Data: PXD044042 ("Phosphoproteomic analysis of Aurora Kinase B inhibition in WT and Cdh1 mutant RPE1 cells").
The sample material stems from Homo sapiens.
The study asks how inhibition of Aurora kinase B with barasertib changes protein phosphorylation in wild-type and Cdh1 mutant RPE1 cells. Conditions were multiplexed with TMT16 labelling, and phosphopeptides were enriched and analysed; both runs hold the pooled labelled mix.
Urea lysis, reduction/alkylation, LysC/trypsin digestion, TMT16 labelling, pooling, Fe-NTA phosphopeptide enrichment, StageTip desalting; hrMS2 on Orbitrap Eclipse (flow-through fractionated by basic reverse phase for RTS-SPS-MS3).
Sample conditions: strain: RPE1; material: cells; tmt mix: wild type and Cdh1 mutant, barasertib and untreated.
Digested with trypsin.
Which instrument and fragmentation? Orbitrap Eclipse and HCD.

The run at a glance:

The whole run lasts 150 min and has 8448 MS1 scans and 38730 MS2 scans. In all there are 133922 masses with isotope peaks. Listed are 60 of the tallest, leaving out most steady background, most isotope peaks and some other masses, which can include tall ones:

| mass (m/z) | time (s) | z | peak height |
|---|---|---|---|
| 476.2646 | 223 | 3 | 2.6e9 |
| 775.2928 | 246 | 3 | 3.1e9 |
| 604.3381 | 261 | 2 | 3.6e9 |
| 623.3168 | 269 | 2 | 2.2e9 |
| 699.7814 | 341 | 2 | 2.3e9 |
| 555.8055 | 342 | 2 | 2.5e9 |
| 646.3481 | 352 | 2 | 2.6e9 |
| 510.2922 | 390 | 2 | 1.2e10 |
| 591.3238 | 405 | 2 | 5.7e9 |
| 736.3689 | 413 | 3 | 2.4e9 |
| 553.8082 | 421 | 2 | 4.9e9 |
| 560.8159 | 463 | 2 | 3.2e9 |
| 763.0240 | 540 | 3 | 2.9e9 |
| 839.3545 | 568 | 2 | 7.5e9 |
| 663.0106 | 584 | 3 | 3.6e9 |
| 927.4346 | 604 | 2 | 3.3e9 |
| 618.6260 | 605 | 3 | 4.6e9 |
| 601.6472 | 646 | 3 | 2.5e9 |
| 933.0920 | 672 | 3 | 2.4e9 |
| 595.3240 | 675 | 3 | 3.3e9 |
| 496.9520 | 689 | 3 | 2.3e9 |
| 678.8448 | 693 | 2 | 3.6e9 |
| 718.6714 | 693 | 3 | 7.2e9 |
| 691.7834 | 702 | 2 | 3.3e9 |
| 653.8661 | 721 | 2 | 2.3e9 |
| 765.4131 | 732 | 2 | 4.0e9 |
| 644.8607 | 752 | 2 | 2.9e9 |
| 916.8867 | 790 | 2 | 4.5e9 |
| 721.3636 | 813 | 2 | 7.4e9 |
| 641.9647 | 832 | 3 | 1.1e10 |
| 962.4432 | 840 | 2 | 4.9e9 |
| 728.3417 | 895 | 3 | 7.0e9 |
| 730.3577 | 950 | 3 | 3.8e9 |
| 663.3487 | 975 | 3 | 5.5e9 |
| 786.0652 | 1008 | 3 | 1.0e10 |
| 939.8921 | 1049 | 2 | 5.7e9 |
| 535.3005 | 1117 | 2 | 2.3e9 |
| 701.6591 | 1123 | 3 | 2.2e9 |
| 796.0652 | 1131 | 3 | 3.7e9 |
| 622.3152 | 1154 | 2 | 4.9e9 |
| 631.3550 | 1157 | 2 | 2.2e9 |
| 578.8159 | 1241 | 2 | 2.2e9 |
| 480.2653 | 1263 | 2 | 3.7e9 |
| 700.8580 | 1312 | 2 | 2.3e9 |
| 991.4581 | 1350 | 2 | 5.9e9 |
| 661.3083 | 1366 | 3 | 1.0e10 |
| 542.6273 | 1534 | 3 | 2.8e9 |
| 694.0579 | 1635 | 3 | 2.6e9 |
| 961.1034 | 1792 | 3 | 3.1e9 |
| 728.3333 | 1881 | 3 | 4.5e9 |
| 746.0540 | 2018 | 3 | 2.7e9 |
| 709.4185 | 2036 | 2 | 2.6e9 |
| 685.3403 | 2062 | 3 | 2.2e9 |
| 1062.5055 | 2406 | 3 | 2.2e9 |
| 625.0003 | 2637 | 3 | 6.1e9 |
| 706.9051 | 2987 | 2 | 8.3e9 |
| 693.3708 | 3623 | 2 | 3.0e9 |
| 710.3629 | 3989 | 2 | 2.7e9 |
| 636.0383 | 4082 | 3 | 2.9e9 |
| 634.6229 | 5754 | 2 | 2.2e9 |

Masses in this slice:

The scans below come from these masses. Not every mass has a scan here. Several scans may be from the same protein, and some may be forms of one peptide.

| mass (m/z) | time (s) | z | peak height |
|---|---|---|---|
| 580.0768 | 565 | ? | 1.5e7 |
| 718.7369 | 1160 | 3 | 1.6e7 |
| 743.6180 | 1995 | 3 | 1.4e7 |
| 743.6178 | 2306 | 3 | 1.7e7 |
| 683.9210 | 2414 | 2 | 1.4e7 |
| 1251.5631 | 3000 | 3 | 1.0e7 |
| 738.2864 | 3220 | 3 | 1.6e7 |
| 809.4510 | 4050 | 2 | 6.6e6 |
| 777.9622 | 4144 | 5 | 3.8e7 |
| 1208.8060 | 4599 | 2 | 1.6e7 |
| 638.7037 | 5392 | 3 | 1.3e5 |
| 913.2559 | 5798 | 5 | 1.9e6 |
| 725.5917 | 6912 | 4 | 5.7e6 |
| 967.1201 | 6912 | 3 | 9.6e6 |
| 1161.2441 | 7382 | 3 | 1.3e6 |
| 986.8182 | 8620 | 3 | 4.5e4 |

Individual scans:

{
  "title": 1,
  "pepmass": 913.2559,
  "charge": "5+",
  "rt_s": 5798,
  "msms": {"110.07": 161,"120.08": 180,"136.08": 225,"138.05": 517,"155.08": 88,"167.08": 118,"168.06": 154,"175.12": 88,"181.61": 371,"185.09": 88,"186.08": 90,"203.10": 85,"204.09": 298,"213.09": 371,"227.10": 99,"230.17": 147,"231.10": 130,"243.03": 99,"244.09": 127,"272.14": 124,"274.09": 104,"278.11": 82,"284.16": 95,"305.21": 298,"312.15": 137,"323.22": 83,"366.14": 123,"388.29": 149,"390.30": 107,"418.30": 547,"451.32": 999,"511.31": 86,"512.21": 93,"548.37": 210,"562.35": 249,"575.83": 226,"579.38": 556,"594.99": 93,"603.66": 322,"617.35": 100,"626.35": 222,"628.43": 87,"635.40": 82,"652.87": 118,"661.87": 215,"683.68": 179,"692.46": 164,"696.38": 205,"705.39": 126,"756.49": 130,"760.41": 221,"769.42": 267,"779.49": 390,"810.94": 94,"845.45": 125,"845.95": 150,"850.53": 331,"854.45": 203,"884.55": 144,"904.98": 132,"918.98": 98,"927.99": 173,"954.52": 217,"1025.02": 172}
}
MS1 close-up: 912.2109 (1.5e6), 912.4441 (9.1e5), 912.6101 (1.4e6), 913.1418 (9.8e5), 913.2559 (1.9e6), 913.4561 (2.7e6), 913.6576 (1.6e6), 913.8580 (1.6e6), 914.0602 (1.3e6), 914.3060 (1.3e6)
Leading candidate: (tmtpro)-LPLQQHET(ph)ASQTSFPDVYNEGTQAVTEENIASLQK(tmtpro)
Certainty: 0.40
Competing matches: (tmtpro)-LPLQQHETAS(ph)QTSFPDVYNEGTQAVTEENIASLQK(tmtpro), probability 0.40; (tmtpro)-LPLQQHETASQT(ph)SFPDVYNEGTQAVTEENIASLQK(tmtpro), probability 0.10
Same sequence; the site is what is uncertain.
Annotated peaks, assuming the first: 451.32 [y1], 579.38 [y2], 418.30 [b1], 779.49 [y4], 213.09 [internal-PD], 850.53 [y5], 305.21 [cleaved tag], 562.35 [y2-NH3], 575.83 [b7 2+], 136.08 [imm. Y], 760.41 [b11-H3PO4 2+], 696.38 [b10-H3PO4 2+], 854.45 [b13-H3PO4 2+], 120.08 [imm. F], 927.99 [b14-H3PO4 2+], 692.46 [y3], 110.07 [imm. H], 884.55 [b5], 312.15 [internal-PDV], 231.10 [internal-TE], 756.49 [b4], 244.09 [internal-NE], 652.87 [b9-H3PO4 2+], 390.30 [a1], 617.35 [b8-H3PO4 2+], 810.94 [b12-H3PO4 2+], 185.09 [internal-PD-CO], 628.43 [b3], 511.31 [b6 2+], 203.10 [internal-TE-CO], 278.11 [internal-YN]

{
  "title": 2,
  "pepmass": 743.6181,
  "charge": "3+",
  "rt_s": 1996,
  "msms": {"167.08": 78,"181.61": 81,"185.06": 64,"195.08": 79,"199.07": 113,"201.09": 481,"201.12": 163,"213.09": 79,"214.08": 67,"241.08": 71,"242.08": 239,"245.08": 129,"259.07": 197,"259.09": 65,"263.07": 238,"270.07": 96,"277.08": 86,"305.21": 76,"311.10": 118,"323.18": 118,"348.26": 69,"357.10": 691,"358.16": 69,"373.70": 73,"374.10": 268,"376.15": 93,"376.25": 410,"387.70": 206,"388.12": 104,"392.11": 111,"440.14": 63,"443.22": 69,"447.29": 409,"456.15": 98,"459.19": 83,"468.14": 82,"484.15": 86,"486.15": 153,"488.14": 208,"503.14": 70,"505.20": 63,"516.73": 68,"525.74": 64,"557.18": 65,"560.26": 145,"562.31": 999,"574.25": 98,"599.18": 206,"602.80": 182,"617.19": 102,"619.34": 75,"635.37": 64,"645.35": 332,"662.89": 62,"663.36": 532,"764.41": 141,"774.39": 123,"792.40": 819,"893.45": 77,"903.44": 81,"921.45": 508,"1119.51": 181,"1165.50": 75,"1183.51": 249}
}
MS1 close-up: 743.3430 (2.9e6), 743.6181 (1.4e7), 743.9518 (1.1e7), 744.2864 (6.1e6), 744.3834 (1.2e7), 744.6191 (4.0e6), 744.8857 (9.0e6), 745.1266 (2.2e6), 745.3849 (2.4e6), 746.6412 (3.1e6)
Leading candidate: (tmtpro)-AADTEEM(ox)DIEMDS(ph)GDEA
Certainty: 0.90
Competing matches: none found
Annotated peaks: 562.31 [b3], 792.40 [b5], 663.36 [b4], 921.45 [b6], 201.09 [y2-H2O], 376.25 [b1], 447.29 [b2], 645.35 [b4-H2O], 374.10 [internal-EM(ox)D-H2O], 1183.51 [b8], 263.07 [internal-M(ox)D], 259.07 [internal-EM(ox)-H2O], 1119.51 [b8-CH4SO], 764.41 [a5], 245.08 [internal-DE], 774.39 [b5-H2O], 392.11 [internal-EM(ox)D], 376.15 [internal-M(ox)DI], 277.08 [internal-EM(ox)], 903.44 [b6-H2O], 893.45 [a6], 305.21 [cleaved tag], 1165.50 [b8-H2O], 241.08 [internal-EE-H2O], 348.26 [a1], 358.16 [internal-DIE], 259.09 [internal-EE], 635.37 [a4], 505.20 [internal-EM(ox)DI]

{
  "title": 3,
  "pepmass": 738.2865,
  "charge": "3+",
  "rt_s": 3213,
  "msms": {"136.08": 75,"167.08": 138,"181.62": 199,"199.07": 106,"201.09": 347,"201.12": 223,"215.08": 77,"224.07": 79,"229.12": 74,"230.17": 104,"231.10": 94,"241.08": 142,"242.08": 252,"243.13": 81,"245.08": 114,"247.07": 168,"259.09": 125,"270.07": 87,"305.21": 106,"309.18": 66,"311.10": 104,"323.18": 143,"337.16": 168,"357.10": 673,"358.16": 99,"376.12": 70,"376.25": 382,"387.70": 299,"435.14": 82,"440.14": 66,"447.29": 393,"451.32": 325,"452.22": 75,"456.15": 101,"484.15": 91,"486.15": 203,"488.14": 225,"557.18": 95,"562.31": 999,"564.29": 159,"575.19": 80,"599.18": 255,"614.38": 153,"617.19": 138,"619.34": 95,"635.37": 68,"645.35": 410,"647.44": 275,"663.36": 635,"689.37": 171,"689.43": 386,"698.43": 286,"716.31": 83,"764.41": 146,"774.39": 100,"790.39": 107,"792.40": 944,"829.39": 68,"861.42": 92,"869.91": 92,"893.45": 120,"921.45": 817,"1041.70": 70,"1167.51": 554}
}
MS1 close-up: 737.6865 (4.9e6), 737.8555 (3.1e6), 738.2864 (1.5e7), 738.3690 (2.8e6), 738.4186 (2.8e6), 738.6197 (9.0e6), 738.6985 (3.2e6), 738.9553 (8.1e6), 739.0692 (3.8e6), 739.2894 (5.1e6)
Compared with scan 2, this peptide measures about 15.99 Da lighter. Shared peaks include that scan's b1, b2, b3, b4, b5 and b6. Shifted by that mass: scan 2's b8 to 1167.51.
Leading candidate: (tmtpro)-AADTEEMDIEMDS(ph)GDEA
Certainty: 0.99
Competing matches: none found
Annotated peaks: 562.31 [b3], 792.40 [b5], 921.45 [b6], 663.36 [b4], 1167.51 [b8], 645.35 [b4-H2O], 447.29 [b2], 376.25 [b1], 201.09 [y2-H2O], 201.12 [internal-DI-CO], 247.07 [internal-MD], 764.41 [a5], 241.08 [internal-EE-H2O], 259.09 [internal-EE], 893.45 [a6], 245.08 [internal-DE], 305.21 [cleaved tag], 774.39 [b5-H2O], 358.16 [internal-DIE], 231.10 [internal-TE], 243.13 [internal-IE], 575.19 [y6-H3PO4], 229.12 [internal-DI], 376.12 [internal-EMD], 635.37 [a4]

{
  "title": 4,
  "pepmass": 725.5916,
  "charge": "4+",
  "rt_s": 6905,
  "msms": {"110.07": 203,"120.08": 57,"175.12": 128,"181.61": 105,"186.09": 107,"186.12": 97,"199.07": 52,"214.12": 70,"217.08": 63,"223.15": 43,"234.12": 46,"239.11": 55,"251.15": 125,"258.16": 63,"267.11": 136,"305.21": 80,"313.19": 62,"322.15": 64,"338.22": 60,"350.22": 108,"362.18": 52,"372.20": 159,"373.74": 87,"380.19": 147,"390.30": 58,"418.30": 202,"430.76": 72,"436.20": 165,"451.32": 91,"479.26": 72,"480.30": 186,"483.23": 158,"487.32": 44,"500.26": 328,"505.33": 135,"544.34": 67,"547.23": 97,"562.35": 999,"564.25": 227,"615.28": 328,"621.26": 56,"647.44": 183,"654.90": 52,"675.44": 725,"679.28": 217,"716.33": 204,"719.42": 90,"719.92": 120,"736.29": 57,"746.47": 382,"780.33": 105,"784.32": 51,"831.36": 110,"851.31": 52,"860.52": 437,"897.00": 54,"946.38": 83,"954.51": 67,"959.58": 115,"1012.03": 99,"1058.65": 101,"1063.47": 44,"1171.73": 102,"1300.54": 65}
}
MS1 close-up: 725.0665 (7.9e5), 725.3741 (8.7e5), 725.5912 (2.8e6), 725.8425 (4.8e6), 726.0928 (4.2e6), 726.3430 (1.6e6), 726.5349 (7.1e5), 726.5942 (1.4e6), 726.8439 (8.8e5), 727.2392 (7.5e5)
Leading candidate: (tmtpro)-LSGLANVVLHELS(ph)GDDDTDQNM(ox)R
Certainty: 0.95
Competing matches: none found
Annotated peaks: 562.35 [b3], 675.44 [b4], 860.52 [b6], 746.47 [b5], 615.28 [y5-CH4SO], 500.26 [y4-CH4SO], 564.25 [y4], 679.28 [y5], 716.33 [y6-CH4SO], 110.07 [imm. H], 418.30 [b1], 647.44 [a4], 436.20 [y3], 372.20 [y3-CH4SO], 380.19 [internal-LHE], 267.11 [internal-HE], 505.33 [b2], 175.12 [y1], 251.15 [internal-LH], 719.92 [b11 2+ 13C], 959.58 [b7], 831.36 [y7-CH4SO], 350.22 [internal-VLH], 186.09 [internal-AN], 780.33 [y6], 1171.73 [b9], 1058.65 [b8], 547.23 [y4-NH3], 186.12 [internal-NV-CO], 719.42 [b11 2+], 946.38 [y8-CH4SO], 305.21 [cleaved tag], 479.26 [internal-VLHE], 214.12 [internal-NV], 544.34 [b3-H2O], 322.15 [y2], 217.08 [internal-DT], 258.16 [y2-CH4SO], 313.19 [internal-NVV], 390.30 [a1], 239.11 [internal-HE-CO], 362.18 [internal-LHE-H2O], 654.90 [b10 2+], 199.07 [internal-DT-H2O], 487.32 [b2-H2O], 223.15 [internal-LH-CO]

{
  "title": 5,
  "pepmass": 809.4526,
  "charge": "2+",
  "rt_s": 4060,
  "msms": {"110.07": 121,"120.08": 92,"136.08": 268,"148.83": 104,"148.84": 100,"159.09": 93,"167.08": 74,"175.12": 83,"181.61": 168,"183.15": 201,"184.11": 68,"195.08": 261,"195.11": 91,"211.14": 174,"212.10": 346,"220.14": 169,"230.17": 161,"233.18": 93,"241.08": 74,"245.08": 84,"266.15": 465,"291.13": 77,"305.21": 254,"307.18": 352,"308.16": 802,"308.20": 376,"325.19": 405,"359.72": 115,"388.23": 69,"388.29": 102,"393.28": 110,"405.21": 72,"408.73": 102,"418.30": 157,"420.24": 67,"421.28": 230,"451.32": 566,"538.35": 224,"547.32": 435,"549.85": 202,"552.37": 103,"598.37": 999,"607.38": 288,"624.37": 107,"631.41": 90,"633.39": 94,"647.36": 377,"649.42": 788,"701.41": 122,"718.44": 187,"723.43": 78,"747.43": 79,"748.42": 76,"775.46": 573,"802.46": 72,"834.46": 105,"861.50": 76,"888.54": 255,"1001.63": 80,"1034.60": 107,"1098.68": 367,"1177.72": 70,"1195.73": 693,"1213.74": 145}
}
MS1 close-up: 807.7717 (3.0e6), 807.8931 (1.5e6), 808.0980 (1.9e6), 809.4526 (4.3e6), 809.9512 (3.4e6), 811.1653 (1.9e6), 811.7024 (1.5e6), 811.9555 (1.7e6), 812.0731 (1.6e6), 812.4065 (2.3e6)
Leading candidate: no peptide assigned

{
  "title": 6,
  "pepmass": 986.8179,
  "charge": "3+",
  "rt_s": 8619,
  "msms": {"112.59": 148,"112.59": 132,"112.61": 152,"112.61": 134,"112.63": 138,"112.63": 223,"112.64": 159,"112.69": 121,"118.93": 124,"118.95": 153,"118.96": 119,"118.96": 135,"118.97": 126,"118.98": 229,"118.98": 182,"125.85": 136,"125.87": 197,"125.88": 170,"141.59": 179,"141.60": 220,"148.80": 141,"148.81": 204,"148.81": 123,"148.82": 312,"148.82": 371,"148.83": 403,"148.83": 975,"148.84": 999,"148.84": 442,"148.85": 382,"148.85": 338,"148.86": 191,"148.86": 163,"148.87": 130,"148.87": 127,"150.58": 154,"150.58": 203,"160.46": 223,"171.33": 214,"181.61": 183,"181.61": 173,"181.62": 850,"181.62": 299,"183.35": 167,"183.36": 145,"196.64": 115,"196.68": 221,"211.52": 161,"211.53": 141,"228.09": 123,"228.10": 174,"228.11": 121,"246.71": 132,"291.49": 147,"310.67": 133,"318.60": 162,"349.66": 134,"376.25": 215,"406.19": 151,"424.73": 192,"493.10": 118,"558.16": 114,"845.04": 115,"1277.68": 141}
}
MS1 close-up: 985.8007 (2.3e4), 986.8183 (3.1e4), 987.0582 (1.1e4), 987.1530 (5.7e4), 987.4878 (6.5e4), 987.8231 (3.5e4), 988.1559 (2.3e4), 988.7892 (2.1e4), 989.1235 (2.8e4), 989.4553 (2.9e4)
Leading candidate: unidentified

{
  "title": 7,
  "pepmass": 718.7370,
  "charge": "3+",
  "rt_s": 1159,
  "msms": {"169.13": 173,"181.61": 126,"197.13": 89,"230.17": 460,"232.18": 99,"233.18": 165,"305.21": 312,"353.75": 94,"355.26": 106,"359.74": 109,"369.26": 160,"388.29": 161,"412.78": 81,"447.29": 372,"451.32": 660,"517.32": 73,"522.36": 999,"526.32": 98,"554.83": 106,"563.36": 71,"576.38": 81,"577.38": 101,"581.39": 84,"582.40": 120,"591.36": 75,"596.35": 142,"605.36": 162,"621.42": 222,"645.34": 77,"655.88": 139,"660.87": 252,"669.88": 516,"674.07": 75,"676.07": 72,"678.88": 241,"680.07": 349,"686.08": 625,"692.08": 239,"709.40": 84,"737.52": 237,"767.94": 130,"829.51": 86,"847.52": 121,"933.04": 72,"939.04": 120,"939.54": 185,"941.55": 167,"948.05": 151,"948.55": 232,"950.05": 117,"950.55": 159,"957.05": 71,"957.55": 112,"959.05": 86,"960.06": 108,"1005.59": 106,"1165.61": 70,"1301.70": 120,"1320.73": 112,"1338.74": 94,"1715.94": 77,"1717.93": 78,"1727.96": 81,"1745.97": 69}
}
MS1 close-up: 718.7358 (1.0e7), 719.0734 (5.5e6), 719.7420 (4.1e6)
Leading candidate: (tmtpro)-K(tmtpro)SS(ph)GTGTEPVAK(tmtpro)
Certainty: 0.95
Competing matches: none found
Annotated peaks: 522.36 [y2], 451.32 [y1], 686.08 [precursor-H3PO4 3+], 669.88 [b8-H3PO4 2+], 447.29 [b3-H3PO4 2+], 305.21 [cleaved tag], 737.52 [b1], 621.42 [y3], 169.13 [internal-PV-CO], 605.36 [b7-H3PO4 2+], 369.26 [b1 2+], 767.94 [b10-H3PO4 2+], 847.52 [y5], 359.74 [y4 2+], 554.83 [b6-H3PO4 2+], 1005.59 [y7], 526.32 [b5-H3PO4 2+], 1338.74 [b8-H3PO4], 197.13 [internal-PV], 829.51 [y5-H2O], 412.78 [b2 2+], 645.34 [b7-H2O 2+]

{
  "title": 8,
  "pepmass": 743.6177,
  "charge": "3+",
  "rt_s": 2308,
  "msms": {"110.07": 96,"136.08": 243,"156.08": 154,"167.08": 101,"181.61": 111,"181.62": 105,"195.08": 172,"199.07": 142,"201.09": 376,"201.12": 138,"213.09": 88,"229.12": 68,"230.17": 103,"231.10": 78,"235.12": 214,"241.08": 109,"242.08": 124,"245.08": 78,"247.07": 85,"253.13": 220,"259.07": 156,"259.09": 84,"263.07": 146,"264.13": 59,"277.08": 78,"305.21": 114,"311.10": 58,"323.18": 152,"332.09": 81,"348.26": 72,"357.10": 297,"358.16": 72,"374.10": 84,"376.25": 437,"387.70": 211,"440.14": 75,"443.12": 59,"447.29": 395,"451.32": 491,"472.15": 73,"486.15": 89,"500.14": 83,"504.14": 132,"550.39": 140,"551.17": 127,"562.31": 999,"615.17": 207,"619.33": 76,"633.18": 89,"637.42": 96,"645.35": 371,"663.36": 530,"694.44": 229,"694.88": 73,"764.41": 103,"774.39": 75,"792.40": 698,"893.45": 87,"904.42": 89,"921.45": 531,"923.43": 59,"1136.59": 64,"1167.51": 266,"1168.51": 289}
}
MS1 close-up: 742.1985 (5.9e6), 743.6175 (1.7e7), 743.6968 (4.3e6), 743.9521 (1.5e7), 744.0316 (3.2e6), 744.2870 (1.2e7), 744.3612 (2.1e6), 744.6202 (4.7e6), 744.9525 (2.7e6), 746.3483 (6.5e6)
The same precursor as scan 2, but 5 min later. A modification may sit on another residue here, which would move the fragments between the two sites. Recurring here: that scan's b1, b2, b3, b4, b5 and b6.
Leading candidate: (tmtpro)-AADTEEMDIEM(ox)DS(ph)GDEA
Certainty: 0.85
Competing matches: none found
Annotated peaks: 562.31 [b3], 792.40 [b5], 921.45 [b6], 663.36 [b4], 376.25 [b1], 447.29 [b2], 201.09 [y2-H2O], 645.35 [b4-H2O], 1168.51 [b8 13C], 1167.51 [b8], 259.07 [internal-EM(ox)-H2O], 263.07 [internal-M(ox)D], 201.12 [internal-DI-CO], 305.21 [cleaved tag], 241.08 [internal-EE-H2O], 764.41 [a5], 213.09 [internal-TE-H2O], 893.45 [a6], 247.07 [internal-MD], 259.09 [internal-EE], 245.08 [internal-DE], 231.10 [internal-TE], 277.08 [internal-EM(ox)], 774.39 [b5-H2O], 348.26 [a1], 358.16 [internal-DIE], 229.12 [internal-DI]

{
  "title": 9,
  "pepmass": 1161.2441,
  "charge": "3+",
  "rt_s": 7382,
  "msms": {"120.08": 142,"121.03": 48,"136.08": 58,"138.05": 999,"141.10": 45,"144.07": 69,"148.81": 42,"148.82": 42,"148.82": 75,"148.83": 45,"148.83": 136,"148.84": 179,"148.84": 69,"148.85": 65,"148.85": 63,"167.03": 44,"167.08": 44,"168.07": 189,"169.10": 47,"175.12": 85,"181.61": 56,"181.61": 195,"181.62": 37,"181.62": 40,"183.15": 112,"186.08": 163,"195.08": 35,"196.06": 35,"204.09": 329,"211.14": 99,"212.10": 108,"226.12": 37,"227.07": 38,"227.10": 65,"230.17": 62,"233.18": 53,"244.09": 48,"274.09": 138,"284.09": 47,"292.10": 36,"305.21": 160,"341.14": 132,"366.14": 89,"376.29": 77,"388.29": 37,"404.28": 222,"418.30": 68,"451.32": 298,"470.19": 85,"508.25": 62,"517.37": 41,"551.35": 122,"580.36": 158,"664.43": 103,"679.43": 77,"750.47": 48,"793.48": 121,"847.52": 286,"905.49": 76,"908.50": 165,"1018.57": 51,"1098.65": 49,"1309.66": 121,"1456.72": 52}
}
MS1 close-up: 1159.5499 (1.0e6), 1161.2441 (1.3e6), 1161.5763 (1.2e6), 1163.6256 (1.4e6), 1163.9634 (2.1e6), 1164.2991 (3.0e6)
Leading candidate: (tmtpro)-VFLEDTGQDFPLMPNEES(ph)SLPAVEK(tmtpro) with an M+1 precursor
Certainty: 0.55
Competing matches: (tmtpro)-VFLEDTGQDFPLMPNEESS(ph)LPAVEK(tmtpro) with an M+1 precursor, probability 0.45
Same sequence; the site is what is uncertain.
Annotated peaks, assuming the first: 451.32 [y1], 847.52 [y5], 404.28 [b1], 908.50 [b5], 305.21 [cleaved tag], 580.36 [y2], 120.08 [imm. F], 341.14 [internal-PNE], 551.35 [b2], 1309.66 [b9], 793.48 [b4], 664.43 [b3], 470.19 [internal-PNEE], 376.29 [a1], 679.43 [y3], 1456.72 [b10], 750.47 [y4]

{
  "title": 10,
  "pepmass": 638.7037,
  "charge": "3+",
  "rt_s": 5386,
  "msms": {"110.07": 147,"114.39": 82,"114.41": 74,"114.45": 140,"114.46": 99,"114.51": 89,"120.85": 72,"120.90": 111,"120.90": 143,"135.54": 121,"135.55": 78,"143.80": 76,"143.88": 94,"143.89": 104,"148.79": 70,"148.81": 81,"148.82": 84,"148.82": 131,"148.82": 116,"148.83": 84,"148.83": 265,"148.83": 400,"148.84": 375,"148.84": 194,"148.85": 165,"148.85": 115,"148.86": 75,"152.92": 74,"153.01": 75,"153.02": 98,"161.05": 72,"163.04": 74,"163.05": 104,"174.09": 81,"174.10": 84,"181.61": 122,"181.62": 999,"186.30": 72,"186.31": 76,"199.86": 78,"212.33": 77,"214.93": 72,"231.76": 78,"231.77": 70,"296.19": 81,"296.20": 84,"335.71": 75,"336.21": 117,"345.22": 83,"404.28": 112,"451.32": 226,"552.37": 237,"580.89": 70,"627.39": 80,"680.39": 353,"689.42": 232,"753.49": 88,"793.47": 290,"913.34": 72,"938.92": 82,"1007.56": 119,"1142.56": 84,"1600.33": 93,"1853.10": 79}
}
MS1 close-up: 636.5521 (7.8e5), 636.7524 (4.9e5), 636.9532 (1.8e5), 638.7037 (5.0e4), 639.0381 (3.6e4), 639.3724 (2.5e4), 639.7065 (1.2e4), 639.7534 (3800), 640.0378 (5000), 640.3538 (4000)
Leading candidate: (tmtpro)-VFELMTSLHTK(tmtpro)
Certainty: 0.80
Competing matches: none found
Annotated peaks: 680.39 [b3], 793.47 [b4], 552.37 [y2], 689.42 [y3], 451.32 [y1], 110.07 [imm. H], 1007.56 [b6-H2O], 336.21 [y3-H2O 2+], 404.28 [b1], 345.22 [y3 2+]

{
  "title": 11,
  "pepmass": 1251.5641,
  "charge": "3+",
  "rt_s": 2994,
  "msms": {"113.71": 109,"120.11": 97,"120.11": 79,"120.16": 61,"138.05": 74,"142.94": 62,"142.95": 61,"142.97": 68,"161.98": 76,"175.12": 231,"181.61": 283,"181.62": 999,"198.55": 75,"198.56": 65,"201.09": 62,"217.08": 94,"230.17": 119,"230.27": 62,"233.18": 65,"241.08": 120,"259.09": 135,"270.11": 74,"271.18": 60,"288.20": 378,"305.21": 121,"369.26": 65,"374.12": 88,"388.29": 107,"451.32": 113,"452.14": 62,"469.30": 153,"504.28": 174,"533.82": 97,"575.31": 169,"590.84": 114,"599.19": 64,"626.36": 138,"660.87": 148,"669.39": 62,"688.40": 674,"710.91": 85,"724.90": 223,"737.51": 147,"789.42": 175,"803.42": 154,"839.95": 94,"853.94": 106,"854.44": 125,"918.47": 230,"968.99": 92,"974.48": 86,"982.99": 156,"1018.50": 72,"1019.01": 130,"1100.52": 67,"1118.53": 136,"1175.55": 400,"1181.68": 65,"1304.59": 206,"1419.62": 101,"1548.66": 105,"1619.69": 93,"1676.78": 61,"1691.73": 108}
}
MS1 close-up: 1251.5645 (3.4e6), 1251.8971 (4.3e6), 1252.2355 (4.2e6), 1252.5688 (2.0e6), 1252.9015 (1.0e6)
Leading candidate: (tmtpro)-K(tmtpro)AEENAS(ph)QEEEEAAEDEGGEEDLASELR
Certainty: 0.99
Competing matches: none found
Annotated peaks: 688.40 [y6], 1175.55 [y11], 288.20 [y2], 175.12 [y1], 918.47 [b11-H3PO4 2+], 724.90 [b8-H3PO4 2+], 1304.59 [y12], 789.42 [b9-H3PO4 2+], 504.28 [y4], 575.31 [y5], 982.99 [b12-H3PO4 2+], 803.42 [y7], 469.30 [b3 2+], 660.87 [b7-H3PO4 2+], 737.51 [b1], 626.36 [b6 2+], 1118.53 [y10], 259.09 [internal-EE], 1019.01 [b13-H3PO4 2+ 13C], 854.44 [b10-H3PO4 2+ 13C], 305.21 [cleaved tag], 241.08 [internal-EE-H2O], 590.84 [b5 2+], 853.94 [b10-H3PO4 2+], 1548.66 [y14], 1419.62 [y13], 533.82 [b4 2+], 217.08 [internal-SE], 1619.69 [y15], 374.12 [internal-EDE], 1018.50 [b13-H3PO4 2+], 1100.52 [y10-H2O], 369.26 [b1 2+], 201.09 [internal-AE], 271.18 [y2-NH3]

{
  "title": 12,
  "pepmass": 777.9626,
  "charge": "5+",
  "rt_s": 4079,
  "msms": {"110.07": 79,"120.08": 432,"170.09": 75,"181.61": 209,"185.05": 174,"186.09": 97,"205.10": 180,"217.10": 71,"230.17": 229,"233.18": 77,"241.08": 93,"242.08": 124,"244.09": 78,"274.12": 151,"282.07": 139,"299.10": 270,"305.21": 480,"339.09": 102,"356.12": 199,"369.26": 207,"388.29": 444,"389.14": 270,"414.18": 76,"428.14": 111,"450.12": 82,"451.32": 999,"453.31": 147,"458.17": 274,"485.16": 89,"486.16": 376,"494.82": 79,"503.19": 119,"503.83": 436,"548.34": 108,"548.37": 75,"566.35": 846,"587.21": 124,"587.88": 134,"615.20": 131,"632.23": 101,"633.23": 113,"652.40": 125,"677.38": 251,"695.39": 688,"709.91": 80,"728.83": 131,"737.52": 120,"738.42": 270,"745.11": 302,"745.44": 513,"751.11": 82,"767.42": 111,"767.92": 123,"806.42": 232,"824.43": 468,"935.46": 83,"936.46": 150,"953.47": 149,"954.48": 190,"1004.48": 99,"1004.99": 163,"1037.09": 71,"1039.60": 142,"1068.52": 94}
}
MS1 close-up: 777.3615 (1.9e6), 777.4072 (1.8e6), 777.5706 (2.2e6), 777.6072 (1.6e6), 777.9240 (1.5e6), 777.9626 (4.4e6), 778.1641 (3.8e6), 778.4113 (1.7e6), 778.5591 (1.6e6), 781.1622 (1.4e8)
Leading candidate: none found

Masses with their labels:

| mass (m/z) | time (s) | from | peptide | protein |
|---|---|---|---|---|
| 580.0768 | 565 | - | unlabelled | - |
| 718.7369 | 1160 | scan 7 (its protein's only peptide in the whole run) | (tmtpro)-K(tmtpro)SS(ph)GTGTEPVAK(tmtpro) | AFTPH (rests on one peptide) |
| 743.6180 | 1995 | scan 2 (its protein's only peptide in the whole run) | (tmtpro)-AADTEEM(ox)DIEMDS(ph)GDEA | MBD2 (rests on one peptide) |
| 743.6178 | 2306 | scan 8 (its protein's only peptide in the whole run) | (tmtpro)-AADTEEMDIEM(ox)DS(ph)GDEA | MBD2 (rests on one peptide) |
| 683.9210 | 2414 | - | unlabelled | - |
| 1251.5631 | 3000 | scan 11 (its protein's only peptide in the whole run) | (tmtpro)-K(tmtpro)AEENAS(ph)QEEEEAAEDEGGEEDLASELR | ZHX3 (rests on one peptide) |
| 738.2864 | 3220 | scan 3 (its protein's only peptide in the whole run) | (tmtpro)-AADTEEMDIEMDS(ph)GDEA | MBD2 (rests on one peptide) |
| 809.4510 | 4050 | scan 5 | unlabelled | - |
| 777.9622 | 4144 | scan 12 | unlabelled | - |
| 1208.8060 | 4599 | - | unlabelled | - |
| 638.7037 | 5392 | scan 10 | (tmtpro)-VFELMTSLHTK(tmtpro) (uncertain) | PSME1, if the peptide is right |
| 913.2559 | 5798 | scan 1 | (tmtpro)-LPLQQHET(ph)ASQTSFPDVYNEGTQAVTEENIASLQK(tmtpro) (site uncertain) | GOLGB1 |
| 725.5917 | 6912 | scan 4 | (tmtpro)-LSGLANVVLHELS(ph)GDDDTDQNM(ox)R | GOLGB1 |
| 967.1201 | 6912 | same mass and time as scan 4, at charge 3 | (tmtpro)-LSGLANVVLHELS(ph)GDDDTDQNM(ox)R | GOLGB1 |
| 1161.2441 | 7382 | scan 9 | (tmtpro)-VFLEDTGQDFPLMPNEES(ph)SLPAVEK(tmtpro) with an M+1 precursor (site uncertain) | GOLGB1 |
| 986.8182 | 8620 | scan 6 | unlabelled | - |

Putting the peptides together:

- Scans 1, 4 and 9: 3 peptides of Golgin subfamily B member 1 (GOLGB1, Q14789). These scans cover residues 5-27, 441-475 and 613-637 of its 3259 residues.